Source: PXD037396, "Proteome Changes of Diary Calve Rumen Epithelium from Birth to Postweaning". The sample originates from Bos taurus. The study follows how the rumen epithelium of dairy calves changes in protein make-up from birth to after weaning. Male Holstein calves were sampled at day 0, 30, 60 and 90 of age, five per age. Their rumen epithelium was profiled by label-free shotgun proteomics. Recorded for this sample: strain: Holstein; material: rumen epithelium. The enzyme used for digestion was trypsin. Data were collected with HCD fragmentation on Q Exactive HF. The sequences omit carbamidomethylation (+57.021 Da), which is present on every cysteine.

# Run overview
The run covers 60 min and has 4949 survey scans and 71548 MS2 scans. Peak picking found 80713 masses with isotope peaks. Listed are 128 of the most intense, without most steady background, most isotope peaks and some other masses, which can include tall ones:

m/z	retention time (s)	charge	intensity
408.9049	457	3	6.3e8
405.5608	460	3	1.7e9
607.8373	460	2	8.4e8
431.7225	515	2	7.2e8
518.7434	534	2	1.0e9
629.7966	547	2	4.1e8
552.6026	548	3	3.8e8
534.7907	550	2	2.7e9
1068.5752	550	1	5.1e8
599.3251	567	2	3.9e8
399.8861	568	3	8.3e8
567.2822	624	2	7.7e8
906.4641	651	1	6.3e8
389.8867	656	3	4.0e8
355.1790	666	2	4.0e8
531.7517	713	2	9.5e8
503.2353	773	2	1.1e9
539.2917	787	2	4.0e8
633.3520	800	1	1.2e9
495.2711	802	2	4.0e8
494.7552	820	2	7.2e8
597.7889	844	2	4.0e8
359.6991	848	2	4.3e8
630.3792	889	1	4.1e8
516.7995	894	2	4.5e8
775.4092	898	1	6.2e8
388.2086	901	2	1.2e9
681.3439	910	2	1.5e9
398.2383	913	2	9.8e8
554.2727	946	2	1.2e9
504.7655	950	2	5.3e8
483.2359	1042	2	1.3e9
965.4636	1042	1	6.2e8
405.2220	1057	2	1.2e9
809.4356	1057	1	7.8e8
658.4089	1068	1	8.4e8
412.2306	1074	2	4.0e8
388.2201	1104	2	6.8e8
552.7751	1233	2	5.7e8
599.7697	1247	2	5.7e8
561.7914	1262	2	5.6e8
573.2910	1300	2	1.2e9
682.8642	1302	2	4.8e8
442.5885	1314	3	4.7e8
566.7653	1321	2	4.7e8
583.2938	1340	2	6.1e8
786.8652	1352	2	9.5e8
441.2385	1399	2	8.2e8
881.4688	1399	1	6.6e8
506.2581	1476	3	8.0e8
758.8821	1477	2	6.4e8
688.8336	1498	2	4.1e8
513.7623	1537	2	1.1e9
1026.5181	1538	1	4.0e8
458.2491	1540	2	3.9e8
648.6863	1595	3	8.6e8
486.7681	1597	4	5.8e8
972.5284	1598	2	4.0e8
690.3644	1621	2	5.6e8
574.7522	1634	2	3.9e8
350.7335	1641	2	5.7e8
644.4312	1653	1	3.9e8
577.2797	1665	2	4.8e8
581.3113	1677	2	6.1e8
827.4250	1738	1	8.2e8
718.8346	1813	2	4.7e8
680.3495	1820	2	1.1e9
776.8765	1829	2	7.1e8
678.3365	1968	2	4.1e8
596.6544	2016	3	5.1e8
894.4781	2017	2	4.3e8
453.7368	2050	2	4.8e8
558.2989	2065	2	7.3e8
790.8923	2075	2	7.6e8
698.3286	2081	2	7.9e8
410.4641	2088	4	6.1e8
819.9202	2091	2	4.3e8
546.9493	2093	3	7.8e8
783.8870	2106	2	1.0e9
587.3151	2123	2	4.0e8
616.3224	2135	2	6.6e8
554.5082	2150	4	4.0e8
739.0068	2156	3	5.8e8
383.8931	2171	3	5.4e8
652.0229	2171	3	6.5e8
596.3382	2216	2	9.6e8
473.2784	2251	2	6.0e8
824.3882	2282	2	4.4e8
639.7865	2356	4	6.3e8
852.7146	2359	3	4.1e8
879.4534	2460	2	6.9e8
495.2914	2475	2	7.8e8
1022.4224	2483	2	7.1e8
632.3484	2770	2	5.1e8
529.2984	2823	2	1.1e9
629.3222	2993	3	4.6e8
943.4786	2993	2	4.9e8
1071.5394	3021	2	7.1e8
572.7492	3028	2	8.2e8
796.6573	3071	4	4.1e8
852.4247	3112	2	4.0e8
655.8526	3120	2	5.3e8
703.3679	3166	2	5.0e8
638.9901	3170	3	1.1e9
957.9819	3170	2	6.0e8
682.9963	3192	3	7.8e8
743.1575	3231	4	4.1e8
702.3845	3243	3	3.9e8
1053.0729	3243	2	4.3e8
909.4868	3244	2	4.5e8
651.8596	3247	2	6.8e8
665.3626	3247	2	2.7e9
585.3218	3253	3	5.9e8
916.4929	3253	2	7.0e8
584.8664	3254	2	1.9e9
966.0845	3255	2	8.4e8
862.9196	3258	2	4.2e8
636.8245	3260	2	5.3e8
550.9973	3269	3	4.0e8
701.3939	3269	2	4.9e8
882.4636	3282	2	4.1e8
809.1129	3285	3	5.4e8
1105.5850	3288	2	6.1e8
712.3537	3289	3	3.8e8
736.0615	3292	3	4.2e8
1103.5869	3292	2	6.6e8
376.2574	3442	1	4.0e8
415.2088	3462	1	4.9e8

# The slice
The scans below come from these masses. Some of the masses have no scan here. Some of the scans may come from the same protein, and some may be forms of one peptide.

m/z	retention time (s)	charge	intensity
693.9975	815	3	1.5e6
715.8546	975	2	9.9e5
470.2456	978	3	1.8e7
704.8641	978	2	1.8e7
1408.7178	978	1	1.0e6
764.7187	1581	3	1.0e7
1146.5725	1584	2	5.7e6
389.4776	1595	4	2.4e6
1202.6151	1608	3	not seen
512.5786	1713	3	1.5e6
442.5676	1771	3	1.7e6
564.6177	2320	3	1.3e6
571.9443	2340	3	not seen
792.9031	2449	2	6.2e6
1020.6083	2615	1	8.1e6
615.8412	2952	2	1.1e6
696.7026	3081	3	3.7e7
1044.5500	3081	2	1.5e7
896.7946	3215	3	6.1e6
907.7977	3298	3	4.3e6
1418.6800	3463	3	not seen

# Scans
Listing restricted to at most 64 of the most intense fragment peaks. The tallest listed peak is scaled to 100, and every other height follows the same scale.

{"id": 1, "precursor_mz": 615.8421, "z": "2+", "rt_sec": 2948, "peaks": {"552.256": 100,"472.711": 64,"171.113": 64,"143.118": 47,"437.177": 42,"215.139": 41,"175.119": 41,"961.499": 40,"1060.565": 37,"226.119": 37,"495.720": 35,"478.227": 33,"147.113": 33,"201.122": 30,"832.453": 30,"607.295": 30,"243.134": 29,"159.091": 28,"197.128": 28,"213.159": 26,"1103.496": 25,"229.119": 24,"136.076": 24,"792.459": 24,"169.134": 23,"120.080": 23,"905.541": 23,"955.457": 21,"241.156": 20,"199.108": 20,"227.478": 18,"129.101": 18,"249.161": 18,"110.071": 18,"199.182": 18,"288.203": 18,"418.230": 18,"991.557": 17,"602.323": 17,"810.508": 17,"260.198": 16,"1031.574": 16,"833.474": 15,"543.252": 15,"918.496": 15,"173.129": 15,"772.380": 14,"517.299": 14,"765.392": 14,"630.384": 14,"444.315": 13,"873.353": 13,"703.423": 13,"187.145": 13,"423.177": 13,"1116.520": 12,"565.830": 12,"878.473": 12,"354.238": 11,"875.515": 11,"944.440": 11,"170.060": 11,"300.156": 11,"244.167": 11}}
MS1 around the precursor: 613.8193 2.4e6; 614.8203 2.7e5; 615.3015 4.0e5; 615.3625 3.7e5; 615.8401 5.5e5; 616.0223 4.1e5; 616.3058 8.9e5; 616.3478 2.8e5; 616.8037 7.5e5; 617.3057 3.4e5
Putative peptide: AVVEEMQALLK (near certain)
Peak identities: {"129.10": "y1-H2O", "143.12": "a2", "147.11": "y1", "171.11": "b2", "260.20": "y2", "444.32": "y4", "703.42": "y6", "832.45": "y7", "961.50": "y8", "1060.57": "y9"}

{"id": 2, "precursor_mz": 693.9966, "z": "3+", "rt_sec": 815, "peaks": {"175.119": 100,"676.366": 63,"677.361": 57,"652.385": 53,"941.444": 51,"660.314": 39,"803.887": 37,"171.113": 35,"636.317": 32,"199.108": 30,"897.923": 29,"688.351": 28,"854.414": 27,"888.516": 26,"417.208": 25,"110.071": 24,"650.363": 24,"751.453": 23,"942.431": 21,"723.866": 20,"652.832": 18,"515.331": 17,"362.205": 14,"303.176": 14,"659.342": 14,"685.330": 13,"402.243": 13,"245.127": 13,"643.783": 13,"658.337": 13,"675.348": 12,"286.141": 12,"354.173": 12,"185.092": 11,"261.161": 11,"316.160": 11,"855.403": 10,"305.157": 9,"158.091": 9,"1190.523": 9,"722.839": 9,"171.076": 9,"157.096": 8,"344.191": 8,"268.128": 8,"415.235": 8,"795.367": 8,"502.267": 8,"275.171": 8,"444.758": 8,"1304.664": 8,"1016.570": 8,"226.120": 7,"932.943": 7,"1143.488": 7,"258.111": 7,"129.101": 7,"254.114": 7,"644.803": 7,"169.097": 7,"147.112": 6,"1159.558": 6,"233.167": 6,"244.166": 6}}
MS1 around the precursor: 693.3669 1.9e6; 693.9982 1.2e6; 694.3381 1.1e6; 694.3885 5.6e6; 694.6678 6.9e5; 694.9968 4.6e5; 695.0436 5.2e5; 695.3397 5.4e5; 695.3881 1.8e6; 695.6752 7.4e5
Putative peptide: TPSSTCAACQQHVHLVQR (near certain)
Peak identities: {"110.07": "imm(H)", "157.10": "internal PS-CO", "158.09": "y1-NH3", "171.11": "a2", "175.12": "y1", "185.09": "internal PS", "199.11": "b2", "268.13": "b3-H2O", "286.14": "b3", "303.18": "y2", "402.24": "y3", "444.76": "y7++", "515.33": "y4", "652.39": "y5", "652.83": "y10++", "660.31": "y17+++", "688.35": "y11++", "723.87": "y12++", "751.45": "y6", "795.37": "y13-NH3++", "803.89": "y13++", "854.41": "y14++", "888.52": "y7", "897.92": "y15++", "932.94": "y16-NH3++", "941.44": "y16++", "1016.57": "y8", "1304.66": "y10"}

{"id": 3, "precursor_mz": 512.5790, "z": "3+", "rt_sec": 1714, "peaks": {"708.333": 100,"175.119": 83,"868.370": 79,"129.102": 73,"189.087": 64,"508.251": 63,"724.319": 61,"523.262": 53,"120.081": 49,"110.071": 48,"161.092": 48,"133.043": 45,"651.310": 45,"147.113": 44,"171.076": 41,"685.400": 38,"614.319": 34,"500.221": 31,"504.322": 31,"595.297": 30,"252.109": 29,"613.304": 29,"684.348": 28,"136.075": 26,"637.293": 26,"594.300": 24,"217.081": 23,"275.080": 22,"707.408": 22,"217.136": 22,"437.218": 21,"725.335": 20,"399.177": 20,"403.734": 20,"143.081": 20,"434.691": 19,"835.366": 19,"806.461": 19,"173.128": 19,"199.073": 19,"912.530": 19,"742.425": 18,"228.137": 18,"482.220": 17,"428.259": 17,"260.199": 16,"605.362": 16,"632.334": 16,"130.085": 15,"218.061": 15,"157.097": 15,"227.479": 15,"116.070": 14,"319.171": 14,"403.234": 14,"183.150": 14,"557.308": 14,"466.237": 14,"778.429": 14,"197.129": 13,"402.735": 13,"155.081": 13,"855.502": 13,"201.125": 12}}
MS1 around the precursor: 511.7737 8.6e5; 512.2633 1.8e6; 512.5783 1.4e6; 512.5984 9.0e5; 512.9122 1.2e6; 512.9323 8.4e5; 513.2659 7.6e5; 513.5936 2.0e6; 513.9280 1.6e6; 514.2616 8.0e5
Putative peptide: NHFTLAQSEAFDR (near certain)
Peak identities: {"110.07": "imm(H)", "120.08": "imm(F)", "175.12": "y1", "252.11": "b2", "399.18": "b3", "437.22": "y3", "482.22": "b4-H2O", "500.22": "b4", "508.25": "y4", "595.30": "b5-H2O", "613.30": "b5", "637.29": "y5", "684.35": "b6", "724.32": "y6", "835.37": "y7-NH3"}

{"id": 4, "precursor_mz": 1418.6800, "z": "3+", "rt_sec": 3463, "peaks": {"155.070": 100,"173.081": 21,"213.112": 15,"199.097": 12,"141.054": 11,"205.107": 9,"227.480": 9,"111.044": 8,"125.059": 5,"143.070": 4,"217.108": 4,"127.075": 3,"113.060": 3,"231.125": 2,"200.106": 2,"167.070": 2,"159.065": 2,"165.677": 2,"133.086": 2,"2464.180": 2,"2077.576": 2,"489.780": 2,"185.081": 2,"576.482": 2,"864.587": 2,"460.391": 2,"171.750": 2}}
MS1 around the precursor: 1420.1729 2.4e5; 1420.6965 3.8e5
Putative peptide: no reliable match

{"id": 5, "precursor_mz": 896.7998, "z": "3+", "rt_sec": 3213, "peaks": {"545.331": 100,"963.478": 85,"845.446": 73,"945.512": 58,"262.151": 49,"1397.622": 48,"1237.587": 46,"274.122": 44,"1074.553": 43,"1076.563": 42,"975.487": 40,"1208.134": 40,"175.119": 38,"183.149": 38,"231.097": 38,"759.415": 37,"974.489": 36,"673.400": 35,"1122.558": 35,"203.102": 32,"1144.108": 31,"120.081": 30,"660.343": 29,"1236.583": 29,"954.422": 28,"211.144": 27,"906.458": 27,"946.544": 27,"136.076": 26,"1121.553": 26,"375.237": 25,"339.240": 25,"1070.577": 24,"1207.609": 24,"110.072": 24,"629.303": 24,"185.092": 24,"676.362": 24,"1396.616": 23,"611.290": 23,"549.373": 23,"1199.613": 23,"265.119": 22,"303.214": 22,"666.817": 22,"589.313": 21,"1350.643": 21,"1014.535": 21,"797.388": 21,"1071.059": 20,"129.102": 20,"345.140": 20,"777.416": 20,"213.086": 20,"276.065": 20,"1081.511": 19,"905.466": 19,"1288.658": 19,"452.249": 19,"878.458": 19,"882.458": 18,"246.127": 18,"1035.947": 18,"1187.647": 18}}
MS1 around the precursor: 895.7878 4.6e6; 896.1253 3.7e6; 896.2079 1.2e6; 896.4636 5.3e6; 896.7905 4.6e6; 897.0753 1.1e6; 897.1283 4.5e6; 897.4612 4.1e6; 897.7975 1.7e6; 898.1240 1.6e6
Putative peptide: ICQFLSRPLGEEALESVVAHSAFK (very likely)
Peak identities: {"110.07": "imm(H)", "120.08": "imm(F)", "129.10": "y1-H2O", "246.13": "a2", "274.12": "b2", "452.25": "y4", "589.31": "y5", "660.34": "y6", "759.42": "y7", "905.47": "b7", "945.51": "y9", "1070.58": "y20++", "1074.55": "y10", "1144.11": "y21++", "1187.65": "y11", "1199.61": "y22-NH3++", "1208.13": "y22++"}
Apparently also in the isolation window: ETPLKPIPVEALCDFEGDQGLISR/3 at m/z 895.45, with y1 175.12, b2 231.10, y2 262.15, y3 375.24, y6 673.40, y8 845.45, y9 974.49, y10 1121.55, y11 1236.58, y12 1396.62

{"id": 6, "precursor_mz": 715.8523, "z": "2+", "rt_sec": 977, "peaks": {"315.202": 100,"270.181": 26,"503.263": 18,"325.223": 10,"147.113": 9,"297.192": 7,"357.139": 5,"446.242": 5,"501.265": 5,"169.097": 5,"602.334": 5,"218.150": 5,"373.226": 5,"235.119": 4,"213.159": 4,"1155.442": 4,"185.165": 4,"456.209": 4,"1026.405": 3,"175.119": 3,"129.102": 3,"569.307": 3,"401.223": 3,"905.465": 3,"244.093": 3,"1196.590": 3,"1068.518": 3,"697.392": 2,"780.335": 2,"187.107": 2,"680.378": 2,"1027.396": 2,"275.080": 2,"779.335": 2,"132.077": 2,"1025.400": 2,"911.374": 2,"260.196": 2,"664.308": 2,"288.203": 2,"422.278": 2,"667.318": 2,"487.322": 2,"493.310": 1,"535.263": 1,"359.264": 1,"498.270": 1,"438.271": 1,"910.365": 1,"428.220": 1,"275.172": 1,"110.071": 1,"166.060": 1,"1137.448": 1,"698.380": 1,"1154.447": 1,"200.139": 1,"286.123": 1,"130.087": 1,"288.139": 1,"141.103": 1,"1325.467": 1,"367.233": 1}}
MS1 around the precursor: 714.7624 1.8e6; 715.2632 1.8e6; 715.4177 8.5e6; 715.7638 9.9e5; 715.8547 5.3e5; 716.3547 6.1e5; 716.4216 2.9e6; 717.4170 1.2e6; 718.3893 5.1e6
Putative peptide: PHQYPALTPEQK with a sodium ion in place of a proton (+21.982 Da); the site is not settled (toss-up)
Peak identities: {"110.07": "imm(H)", "129.10": "y1-H2O", "130.09": "y1-NH3", "147.11": "y1", "235.12": "b2", "275.17": "y2", "503.26": "b9++", "667.32": "y11++", "905.47": "y8", "1068.52": "y9", "1196.59": "y10"}

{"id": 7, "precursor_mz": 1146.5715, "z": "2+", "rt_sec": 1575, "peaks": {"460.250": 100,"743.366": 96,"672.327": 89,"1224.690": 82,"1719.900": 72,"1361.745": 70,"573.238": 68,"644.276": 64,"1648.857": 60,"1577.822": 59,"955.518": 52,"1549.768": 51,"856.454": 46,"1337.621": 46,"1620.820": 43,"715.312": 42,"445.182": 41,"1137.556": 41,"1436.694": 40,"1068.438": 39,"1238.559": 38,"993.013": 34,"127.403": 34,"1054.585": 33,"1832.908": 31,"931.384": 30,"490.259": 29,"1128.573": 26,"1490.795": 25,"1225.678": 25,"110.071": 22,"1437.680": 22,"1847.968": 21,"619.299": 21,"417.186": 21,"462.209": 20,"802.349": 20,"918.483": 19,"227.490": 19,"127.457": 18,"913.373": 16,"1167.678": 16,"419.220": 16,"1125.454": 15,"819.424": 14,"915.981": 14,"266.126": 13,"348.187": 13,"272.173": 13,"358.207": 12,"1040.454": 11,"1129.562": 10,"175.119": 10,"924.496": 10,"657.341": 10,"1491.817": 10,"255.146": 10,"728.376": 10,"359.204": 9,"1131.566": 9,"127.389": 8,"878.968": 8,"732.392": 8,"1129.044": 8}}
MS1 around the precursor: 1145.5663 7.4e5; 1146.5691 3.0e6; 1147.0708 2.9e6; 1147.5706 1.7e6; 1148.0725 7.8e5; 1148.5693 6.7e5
Putative peptide: SGYHQAASEHGLVVIAPDTSPR (near certain)
Peak identities: {"110.07": "imm(H)", "175.12": "y1", "255.15": "y2-NH3", "266.13": "internal HQ", "272.17": "y2", "359.20": "y3", "417.19": "a4", "445.18": "b4", "460.25": "y4", "573.24": "b5", "644.28": "b6", "672.33": "y6", "715.31": "b7", "743.37": "y7", "802.35": "b8", "856.45": "y8", "913.37": "b9-H2O", "915.98": "y18-NH3++", "924.50": "y18++", "931.38": "b9", "955.52": "y9", "993.01": "y19++", "1040.45": "a10", "1054.59": "y10", "1068.44": "b10", "1125.45": "b11", "1137.56": "precursor-H2O++", "1167.68": "y11", "1224.69": "y12", "1238.56": "b12", "1337.62": "b13", "1361.75": "y13", "1436.69": "b14", "1490.80": "y14", "1549.77": "b15", "1577.82": "y15", "1620.82": "b16", "1648.86": "y16", "1719.90": "y17", "1832.91": "b18", "1847.97": "y18"}

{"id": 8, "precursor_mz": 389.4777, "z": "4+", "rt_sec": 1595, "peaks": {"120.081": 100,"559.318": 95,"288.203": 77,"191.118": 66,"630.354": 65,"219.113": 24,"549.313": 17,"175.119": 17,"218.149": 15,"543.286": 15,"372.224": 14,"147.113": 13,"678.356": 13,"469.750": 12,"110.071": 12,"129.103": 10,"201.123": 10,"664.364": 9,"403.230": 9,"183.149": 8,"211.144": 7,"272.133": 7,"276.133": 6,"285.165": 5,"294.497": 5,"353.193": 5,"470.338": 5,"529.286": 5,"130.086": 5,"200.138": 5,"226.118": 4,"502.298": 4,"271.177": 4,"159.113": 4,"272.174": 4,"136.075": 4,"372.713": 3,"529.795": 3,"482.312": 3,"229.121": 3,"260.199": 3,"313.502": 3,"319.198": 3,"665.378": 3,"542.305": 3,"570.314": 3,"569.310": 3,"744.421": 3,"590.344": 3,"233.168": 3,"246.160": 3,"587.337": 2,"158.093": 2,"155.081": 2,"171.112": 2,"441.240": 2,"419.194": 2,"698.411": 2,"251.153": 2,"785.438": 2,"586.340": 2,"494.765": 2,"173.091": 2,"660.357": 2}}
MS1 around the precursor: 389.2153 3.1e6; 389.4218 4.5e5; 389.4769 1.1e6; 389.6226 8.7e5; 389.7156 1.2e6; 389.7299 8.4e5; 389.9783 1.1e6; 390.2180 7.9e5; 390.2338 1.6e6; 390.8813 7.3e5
Putative peptide: PARPPAPGHGFPLIK (likely)
Peak identities: {"110.07": "imm(H)", "120.08": "imm(F)", "129.10": "y1-H2O", "130.09": "y1-NH3", "147.11": "y1", "226.12": "internal APG", "251.15": "b5-H2O++", "260.20": "y2", "294.50": "b9+++", "313.50": "b10+++", "372.71": "b8++", "441.24": "b9++", "469.75": "b10++", "470.34": "y4", "543.29": "b11++", "590.34": "b6", "744.42": "b8"}

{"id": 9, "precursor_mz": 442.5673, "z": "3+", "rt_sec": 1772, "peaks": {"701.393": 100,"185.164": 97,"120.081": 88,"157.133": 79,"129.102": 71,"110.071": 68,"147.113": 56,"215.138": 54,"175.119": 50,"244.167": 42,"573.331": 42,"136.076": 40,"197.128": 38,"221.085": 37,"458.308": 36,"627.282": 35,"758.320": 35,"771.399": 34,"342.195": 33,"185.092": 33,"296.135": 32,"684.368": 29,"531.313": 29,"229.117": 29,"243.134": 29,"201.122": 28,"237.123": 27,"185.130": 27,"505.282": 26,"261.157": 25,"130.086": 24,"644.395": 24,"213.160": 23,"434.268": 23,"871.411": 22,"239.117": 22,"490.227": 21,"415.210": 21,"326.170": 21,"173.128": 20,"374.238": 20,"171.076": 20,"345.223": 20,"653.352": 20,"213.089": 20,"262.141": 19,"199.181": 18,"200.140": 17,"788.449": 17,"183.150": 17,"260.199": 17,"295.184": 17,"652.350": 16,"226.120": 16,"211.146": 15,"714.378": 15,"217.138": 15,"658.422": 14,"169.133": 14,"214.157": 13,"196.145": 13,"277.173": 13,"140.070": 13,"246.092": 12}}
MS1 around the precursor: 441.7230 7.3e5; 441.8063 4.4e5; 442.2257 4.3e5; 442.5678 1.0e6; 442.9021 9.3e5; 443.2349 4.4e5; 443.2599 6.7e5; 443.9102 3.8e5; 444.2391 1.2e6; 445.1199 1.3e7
Putative peptide: LVELLMHNDNK (near certain)
Peak identities: {"110.07": "imm(H)", "129.10": "y1-H2O", "130.09": "y1-NH3", "147.11": "y1", "185.16": "a2", "213.16": "b2", "261.16": "y2", "490.23": "y4", "627.28": "y5", "758.32": "y6", "871.41": "y7"}

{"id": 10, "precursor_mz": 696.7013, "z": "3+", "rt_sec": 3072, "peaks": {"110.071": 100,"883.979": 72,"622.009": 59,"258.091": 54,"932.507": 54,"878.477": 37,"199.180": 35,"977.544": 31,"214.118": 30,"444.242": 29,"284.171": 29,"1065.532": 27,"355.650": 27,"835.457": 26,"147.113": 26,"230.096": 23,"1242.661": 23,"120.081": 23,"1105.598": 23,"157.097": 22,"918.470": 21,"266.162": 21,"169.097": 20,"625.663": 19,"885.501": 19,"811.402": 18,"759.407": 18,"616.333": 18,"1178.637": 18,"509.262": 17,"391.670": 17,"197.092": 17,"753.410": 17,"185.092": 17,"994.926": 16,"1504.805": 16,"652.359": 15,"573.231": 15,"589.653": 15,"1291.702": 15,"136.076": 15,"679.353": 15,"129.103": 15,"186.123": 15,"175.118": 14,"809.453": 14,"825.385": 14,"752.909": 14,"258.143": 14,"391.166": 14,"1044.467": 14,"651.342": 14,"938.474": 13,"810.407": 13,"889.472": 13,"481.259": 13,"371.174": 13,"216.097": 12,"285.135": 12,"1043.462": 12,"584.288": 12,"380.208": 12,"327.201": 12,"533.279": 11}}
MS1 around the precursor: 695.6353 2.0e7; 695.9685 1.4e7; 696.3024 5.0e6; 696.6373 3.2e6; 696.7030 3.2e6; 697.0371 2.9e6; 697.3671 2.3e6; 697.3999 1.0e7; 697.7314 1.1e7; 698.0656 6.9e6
Putative peptide: VNPCIGGVILFHETLYQK (near certain)
Peak identities: {"110.07": "imm(H)", "120.08": "imm(F)", "129.10": "y1-H2O", "136.08": "imm(Y)", "147.11": "y1", "186.12": "a2", "197.09": "b2-NH3", "214.12": "b2", "258.14": "y2-NH3", "327.20": "internal IGGV", "371.17": "internal PCI", "533.28": "y8++", "584.29": "b5", "625.66": "y16+++", "652.36": "y5", "752.91": "y13++", "753.41": "y13++ isotope", "809.45": "y14++", "889.47": "y15++", "918.47": "y7", "1065.53": "y8", "1178.64": "y9", "1291.70": "y10", "1504.81": "y13"}

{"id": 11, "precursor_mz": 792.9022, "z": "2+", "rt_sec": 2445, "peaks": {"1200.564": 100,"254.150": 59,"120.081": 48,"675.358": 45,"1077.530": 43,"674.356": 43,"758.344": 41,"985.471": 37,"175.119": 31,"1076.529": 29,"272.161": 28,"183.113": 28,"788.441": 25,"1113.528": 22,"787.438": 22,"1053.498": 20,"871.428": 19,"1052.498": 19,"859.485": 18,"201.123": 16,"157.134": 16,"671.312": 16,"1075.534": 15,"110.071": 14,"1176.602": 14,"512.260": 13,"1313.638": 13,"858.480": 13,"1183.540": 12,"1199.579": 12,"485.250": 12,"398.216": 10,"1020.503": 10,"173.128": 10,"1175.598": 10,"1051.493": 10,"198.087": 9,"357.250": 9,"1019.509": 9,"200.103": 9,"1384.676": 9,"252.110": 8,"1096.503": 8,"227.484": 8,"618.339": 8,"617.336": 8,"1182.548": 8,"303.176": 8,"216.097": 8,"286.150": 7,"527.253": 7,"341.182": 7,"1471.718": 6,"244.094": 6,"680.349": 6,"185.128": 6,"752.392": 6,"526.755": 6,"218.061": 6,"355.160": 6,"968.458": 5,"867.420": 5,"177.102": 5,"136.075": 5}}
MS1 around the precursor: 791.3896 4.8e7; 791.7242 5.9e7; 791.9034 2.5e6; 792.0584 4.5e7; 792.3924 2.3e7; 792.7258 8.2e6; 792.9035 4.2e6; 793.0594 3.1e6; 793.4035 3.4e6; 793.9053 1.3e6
Putative peptide: ISAISQNLSGEYFR (near certain)
Peak identities: {"120.08": "imm(F)", "136.08": "imm(Y)", "157.13": "internal AI-CO", "173.13": "a2", "175.12": "y1", "183.11": "b2-H2O", "185.13": "internal AI", "198.09": "internal SQ-H2O", "201.12": "b2", "216.10": "internal SQ", "254.15": "b3-H2O", "272.16": "b3", "485.25": "y3", "671.31": "y5", "758.34": "y6", "871.43": "y7", "985.47": "y8", "1096.50": "y9-NH3", "1113.53": "y9", "1182.55": "y10-H2O", "1183.54": "y10-NH3", "1200.56": "y10", "1313.64": "y11", "1384.68": "y12", "1471.72": "y13"}
Apparently also in the isolation window: FLHNPAADQGFVGCALGSNIQR/3 at m/z 791.39, with y2 303.18, b3 398.22, b4 512.26, y5 617.34, y6 674.36, b6 680.35, y7 787.44, y8 858.48, b10 1051.49, y10 1075.53

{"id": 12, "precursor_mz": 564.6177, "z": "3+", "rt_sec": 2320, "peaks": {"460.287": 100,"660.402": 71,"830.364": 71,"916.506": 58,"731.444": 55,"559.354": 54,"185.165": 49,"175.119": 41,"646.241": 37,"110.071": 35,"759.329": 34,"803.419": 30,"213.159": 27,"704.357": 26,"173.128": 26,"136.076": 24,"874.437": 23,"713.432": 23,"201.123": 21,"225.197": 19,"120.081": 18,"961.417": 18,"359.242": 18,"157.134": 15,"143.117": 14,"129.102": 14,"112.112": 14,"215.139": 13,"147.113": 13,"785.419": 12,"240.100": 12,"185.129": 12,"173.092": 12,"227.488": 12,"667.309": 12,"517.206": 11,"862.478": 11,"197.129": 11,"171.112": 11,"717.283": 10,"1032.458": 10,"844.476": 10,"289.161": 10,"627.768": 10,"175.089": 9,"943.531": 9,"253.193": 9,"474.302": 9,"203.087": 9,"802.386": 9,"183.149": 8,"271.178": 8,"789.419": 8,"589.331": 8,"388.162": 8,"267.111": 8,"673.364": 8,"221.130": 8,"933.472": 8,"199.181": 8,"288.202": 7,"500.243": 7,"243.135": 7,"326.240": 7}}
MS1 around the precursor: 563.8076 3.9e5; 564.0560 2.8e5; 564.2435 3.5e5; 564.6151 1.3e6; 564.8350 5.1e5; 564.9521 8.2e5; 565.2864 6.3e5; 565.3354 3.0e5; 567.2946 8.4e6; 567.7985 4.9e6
Putative peptide: YSHEEIAMATVTALR (near certain)
Peak identities: {"110.07": "imm(H)", "136.08": "imm(Y)", "157.13": "internal IA-CO", "173.09": "internal AT", "173.13": "internal TV-CO", "175.09": "internal AM-CO", "175.12": "y1", "185.13": "internal IA", "201.12": "internal TV", "203.09": "internal AM", "215.14": "internal EI-CO", "243.14": "internal EI", "267.11": "internal HE", "271.18": "y2-NH3", "288.20": "y2", "359.24": "y3", "388.16": "b3", "460.29": "y4", "517.21": "b4", "559.35": "y5", "646.24": "b5", "660.40": "y6", "667.31": "b12++", "713.43": "y7-H2O", "731.44": "y7", "759.33": "b6", "830.36": "b7", "844.48": "y8-H2O", "862.48": "y8", "916.51": "y9-NH3", "961.42": "b8", "1032.46": "b9"}

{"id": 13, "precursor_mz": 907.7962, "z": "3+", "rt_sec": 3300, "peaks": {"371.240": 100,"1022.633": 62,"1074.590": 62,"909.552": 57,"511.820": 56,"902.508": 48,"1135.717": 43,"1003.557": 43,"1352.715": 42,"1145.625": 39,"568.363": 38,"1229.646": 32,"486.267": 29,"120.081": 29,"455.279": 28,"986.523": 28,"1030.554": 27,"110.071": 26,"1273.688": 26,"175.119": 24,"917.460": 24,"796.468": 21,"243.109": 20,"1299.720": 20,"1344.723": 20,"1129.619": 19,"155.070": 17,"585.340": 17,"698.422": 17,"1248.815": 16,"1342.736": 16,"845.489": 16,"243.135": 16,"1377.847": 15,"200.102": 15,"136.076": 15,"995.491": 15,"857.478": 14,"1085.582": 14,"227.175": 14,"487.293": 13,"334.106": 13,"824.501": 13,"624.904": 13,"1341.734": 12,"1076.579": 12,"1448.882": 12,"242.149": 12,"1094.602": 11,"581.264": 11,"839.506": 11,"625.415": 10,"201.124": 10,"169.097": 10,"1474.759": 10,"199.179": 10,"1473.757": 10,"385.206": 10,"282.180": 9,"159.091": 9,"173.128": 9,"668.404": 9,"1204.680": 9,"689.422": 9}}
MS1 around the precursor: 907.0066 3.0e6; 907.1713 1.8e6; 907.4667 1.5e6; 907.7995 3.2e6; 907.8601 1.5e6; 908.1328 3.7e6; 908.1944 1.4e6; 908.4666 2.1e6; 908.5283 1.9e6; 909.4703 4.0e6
Putative peptide: unknown

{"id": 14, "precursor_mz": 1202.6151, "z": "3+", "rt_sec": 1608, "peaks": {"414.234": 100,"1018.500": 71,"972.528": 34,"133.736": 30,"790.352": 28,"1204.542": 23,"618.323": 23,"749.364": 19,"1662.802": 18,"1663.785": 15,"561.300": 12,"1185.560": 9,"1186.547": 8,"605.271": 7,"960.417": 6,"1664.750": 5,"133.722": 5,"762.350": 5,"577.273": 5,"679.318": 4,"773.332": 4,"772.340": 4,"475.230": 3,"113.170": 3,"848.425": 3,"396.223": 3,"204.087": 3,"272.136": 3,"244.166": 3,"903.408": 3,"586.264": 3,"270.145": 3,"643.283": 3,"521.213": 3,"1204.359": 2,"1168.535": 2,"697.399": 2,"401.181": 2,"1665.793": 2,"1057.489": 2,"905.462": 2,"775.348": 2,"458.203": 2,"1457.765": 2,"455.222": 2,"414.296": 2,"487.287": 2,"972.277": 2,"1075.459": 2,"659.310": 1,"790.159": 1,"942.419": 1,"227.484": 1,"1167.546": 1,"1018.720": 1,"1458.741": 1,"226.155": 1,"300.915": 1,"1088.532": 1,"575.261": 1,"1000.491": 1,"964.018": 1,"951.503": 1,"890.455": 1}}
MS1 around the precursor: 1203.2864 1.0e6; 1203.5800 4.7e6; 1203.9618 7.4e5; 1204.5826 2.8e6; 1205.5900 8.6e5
Putative peptide: no confident match

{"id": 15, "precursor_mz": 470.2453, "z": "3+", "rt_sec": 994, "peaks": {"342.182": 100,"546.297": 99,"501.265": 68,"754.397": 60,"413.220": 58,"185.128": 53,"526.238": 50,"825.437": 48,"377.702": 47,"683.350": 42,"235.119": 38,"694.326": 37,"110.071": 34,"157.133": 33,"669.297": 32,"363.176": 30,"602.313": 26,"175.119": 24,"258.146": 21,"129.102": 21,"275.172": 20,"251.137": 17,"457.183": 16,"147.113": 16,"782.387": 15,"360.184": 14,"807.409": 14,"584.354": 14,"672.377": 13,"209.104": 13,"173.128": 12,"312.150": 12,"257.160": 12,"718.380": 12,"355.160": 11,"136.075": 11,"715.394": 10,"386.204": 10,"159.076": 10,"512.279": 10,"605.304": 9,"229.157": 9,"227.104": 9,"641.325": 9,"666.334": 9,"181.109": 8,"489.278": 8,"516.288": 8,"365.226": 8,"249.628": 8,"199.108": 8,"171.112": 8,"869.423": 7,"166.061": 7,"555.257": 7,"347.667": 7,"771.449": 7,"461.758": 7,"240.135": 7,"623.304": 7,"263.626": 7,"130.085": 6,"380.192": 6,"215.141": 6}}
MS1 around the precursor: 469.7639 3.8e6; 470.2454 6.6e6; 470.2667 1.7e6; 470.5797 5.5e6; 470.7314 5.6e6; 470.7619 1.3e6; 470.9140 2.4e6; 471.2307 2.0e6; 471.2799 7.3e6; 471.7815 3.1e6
Putative peptide: PHQYPALTPEQK (near certain)
Peak identities: {"110.07": "imm(H)", "129.10": "y1-H2O", "130.09": "y1-NH3", "136.08": "imm(Y)", "147.11": "y1", "235.12": "b2", "251.14": "y4++", "257.16": "y2-H2O", "258.15": "y2-NH3", "263.63": "b4++", "275.17": "y2", "312.15": "b5++", "347.67": "b6++", "355.16": "internal PEQ", "363.18": "b3", "386.20": "y3-H2O", "501.27": "y4", "526.24": "b4", "602.31": "y5", "623.30": "b5", "666.33": "a6", "694.33": "b6", "715.39": "y6", "807.41": "b7"}
Apparently also in the isolation window: ASLNM(ox)FNK/2 at m/z 470.73, with b2 159.08, y4 555.26, y5 669.30, y6 782.39, y7 869.42

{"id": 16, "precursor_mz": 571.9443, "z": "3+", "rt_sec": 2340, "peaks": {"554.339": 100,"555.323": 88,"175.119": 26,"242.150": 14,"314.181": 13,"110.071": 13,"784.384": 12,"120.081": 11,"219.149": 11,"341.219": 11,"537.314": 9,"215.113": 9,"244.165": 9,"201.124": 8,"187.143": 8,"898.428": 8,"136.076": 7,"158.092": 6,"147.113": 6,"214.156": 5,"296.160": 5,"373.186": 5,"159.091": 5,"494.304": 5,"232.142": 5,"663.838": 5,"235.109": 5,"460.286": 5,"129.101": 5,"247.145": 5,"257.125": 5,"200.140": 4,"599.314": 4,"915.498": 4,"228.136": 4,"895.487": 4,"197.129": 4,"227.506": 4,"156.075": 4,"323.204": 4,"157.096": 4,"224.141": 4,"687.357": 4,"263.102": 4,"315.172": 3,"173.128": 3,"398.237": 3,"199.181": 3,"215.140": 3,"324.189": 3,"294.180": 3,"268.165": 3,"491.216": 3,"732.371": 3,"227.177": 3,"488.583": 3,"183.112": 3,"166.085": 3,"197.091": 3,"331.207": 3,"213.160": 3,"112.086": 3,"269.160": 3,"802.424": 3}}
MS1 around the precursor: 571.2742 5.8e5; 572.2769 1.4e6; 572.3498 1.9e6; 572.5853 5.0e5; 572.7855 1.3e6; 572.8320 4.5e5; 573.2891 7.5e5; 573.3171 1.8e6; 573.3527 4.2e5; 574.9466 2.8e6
Putative peptide: YSHEEIAMATVTALR plus a sodium ion in place of a proton (+21.982 Da), site not determined (toss-up)
Peak identities: {"110.07": "imm(H)", "112.09": "imm(R-NH3)", "136.08": "imm(Y)", "158.09": "y1-NH3", "175.12": "y1", "460.29": "y4", "488.58": "y13+++", "599.31": "y11++", "663.84": "y12++", "732.37": "y13++", "915.50": "y9-H2O"}

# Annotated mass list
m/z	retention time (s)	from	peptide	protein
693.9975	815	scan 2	TPSSTCAACQQHVHLVQR	MICALL1
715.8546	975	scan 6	PHQYPALTPEQK + a sodium ion in place of a proton (+21.982 Da) (site open) (only a guess)	ALDOA, if the peptide is right
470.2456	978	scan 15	PHQYPALTPEQK	ALDOA
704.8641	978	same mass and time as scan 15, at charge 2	PHQYPALTPEQK	ALDOA
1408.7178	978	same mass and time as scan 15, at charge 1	PHQYPALTPEQK	ALDOA
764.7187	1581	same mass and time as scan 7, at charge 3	SGYHQAASEHGLVVIAPDTSPR	ESD
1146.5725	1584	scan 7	SGYHQAASEHGLVVIAPDTSPR	ESD
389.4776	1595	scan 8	PARPPAPGHGFPLIK (uncertain)	MICALL1, if the peptide is right
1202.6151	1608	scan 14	unassigned	-
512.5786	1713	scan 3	NHFTLAQSEAFDR	SULT2B1
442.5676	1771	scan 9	LVELLMHNDNK	KPNA6
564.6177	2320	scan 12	YSHEEIAMATVTALR	ALDOA
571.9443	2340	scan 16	YSHEEIAMATVTALR, carrying a sodium ion in place of a proton (+21.982 Da) at an undetermined site (only a guess)	ALDOA, if the peptide is right
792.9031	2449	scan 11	ISAISQNLSGEYFR	SULT2B1
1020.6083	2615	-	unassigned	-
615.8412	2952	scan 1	AVVEEMQALLK	TBL2
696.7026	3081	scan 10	VNPCIGGVILFHETLYQK	ALDOA
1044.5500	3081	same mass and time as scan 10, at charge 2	VNPCIGGVILFHETLYQK	ALDOA
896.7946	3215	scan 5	ICQFLSRPLGEEALESVVAHSAFK	SULT2B1
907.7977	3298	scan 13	unassigned	-
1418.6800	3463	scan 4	unassigned	-

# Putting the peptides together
- Scans 3, 5 and 11: 3 peptides of Sulfotransferase (SULT2B1, A1A4N6). These scans cover residues 20-33, 223-246 and 282-294 of its 338 residues.
- Scans 10, 12 and 15: 3 peptides of Fructose-bisphosphate aldolase (ALDOA, A0ABI0NJ70). These scans cover residues 83-94, 151-168 and 325-339 of its 445 residues. Scans 6 and 16 may belong here too.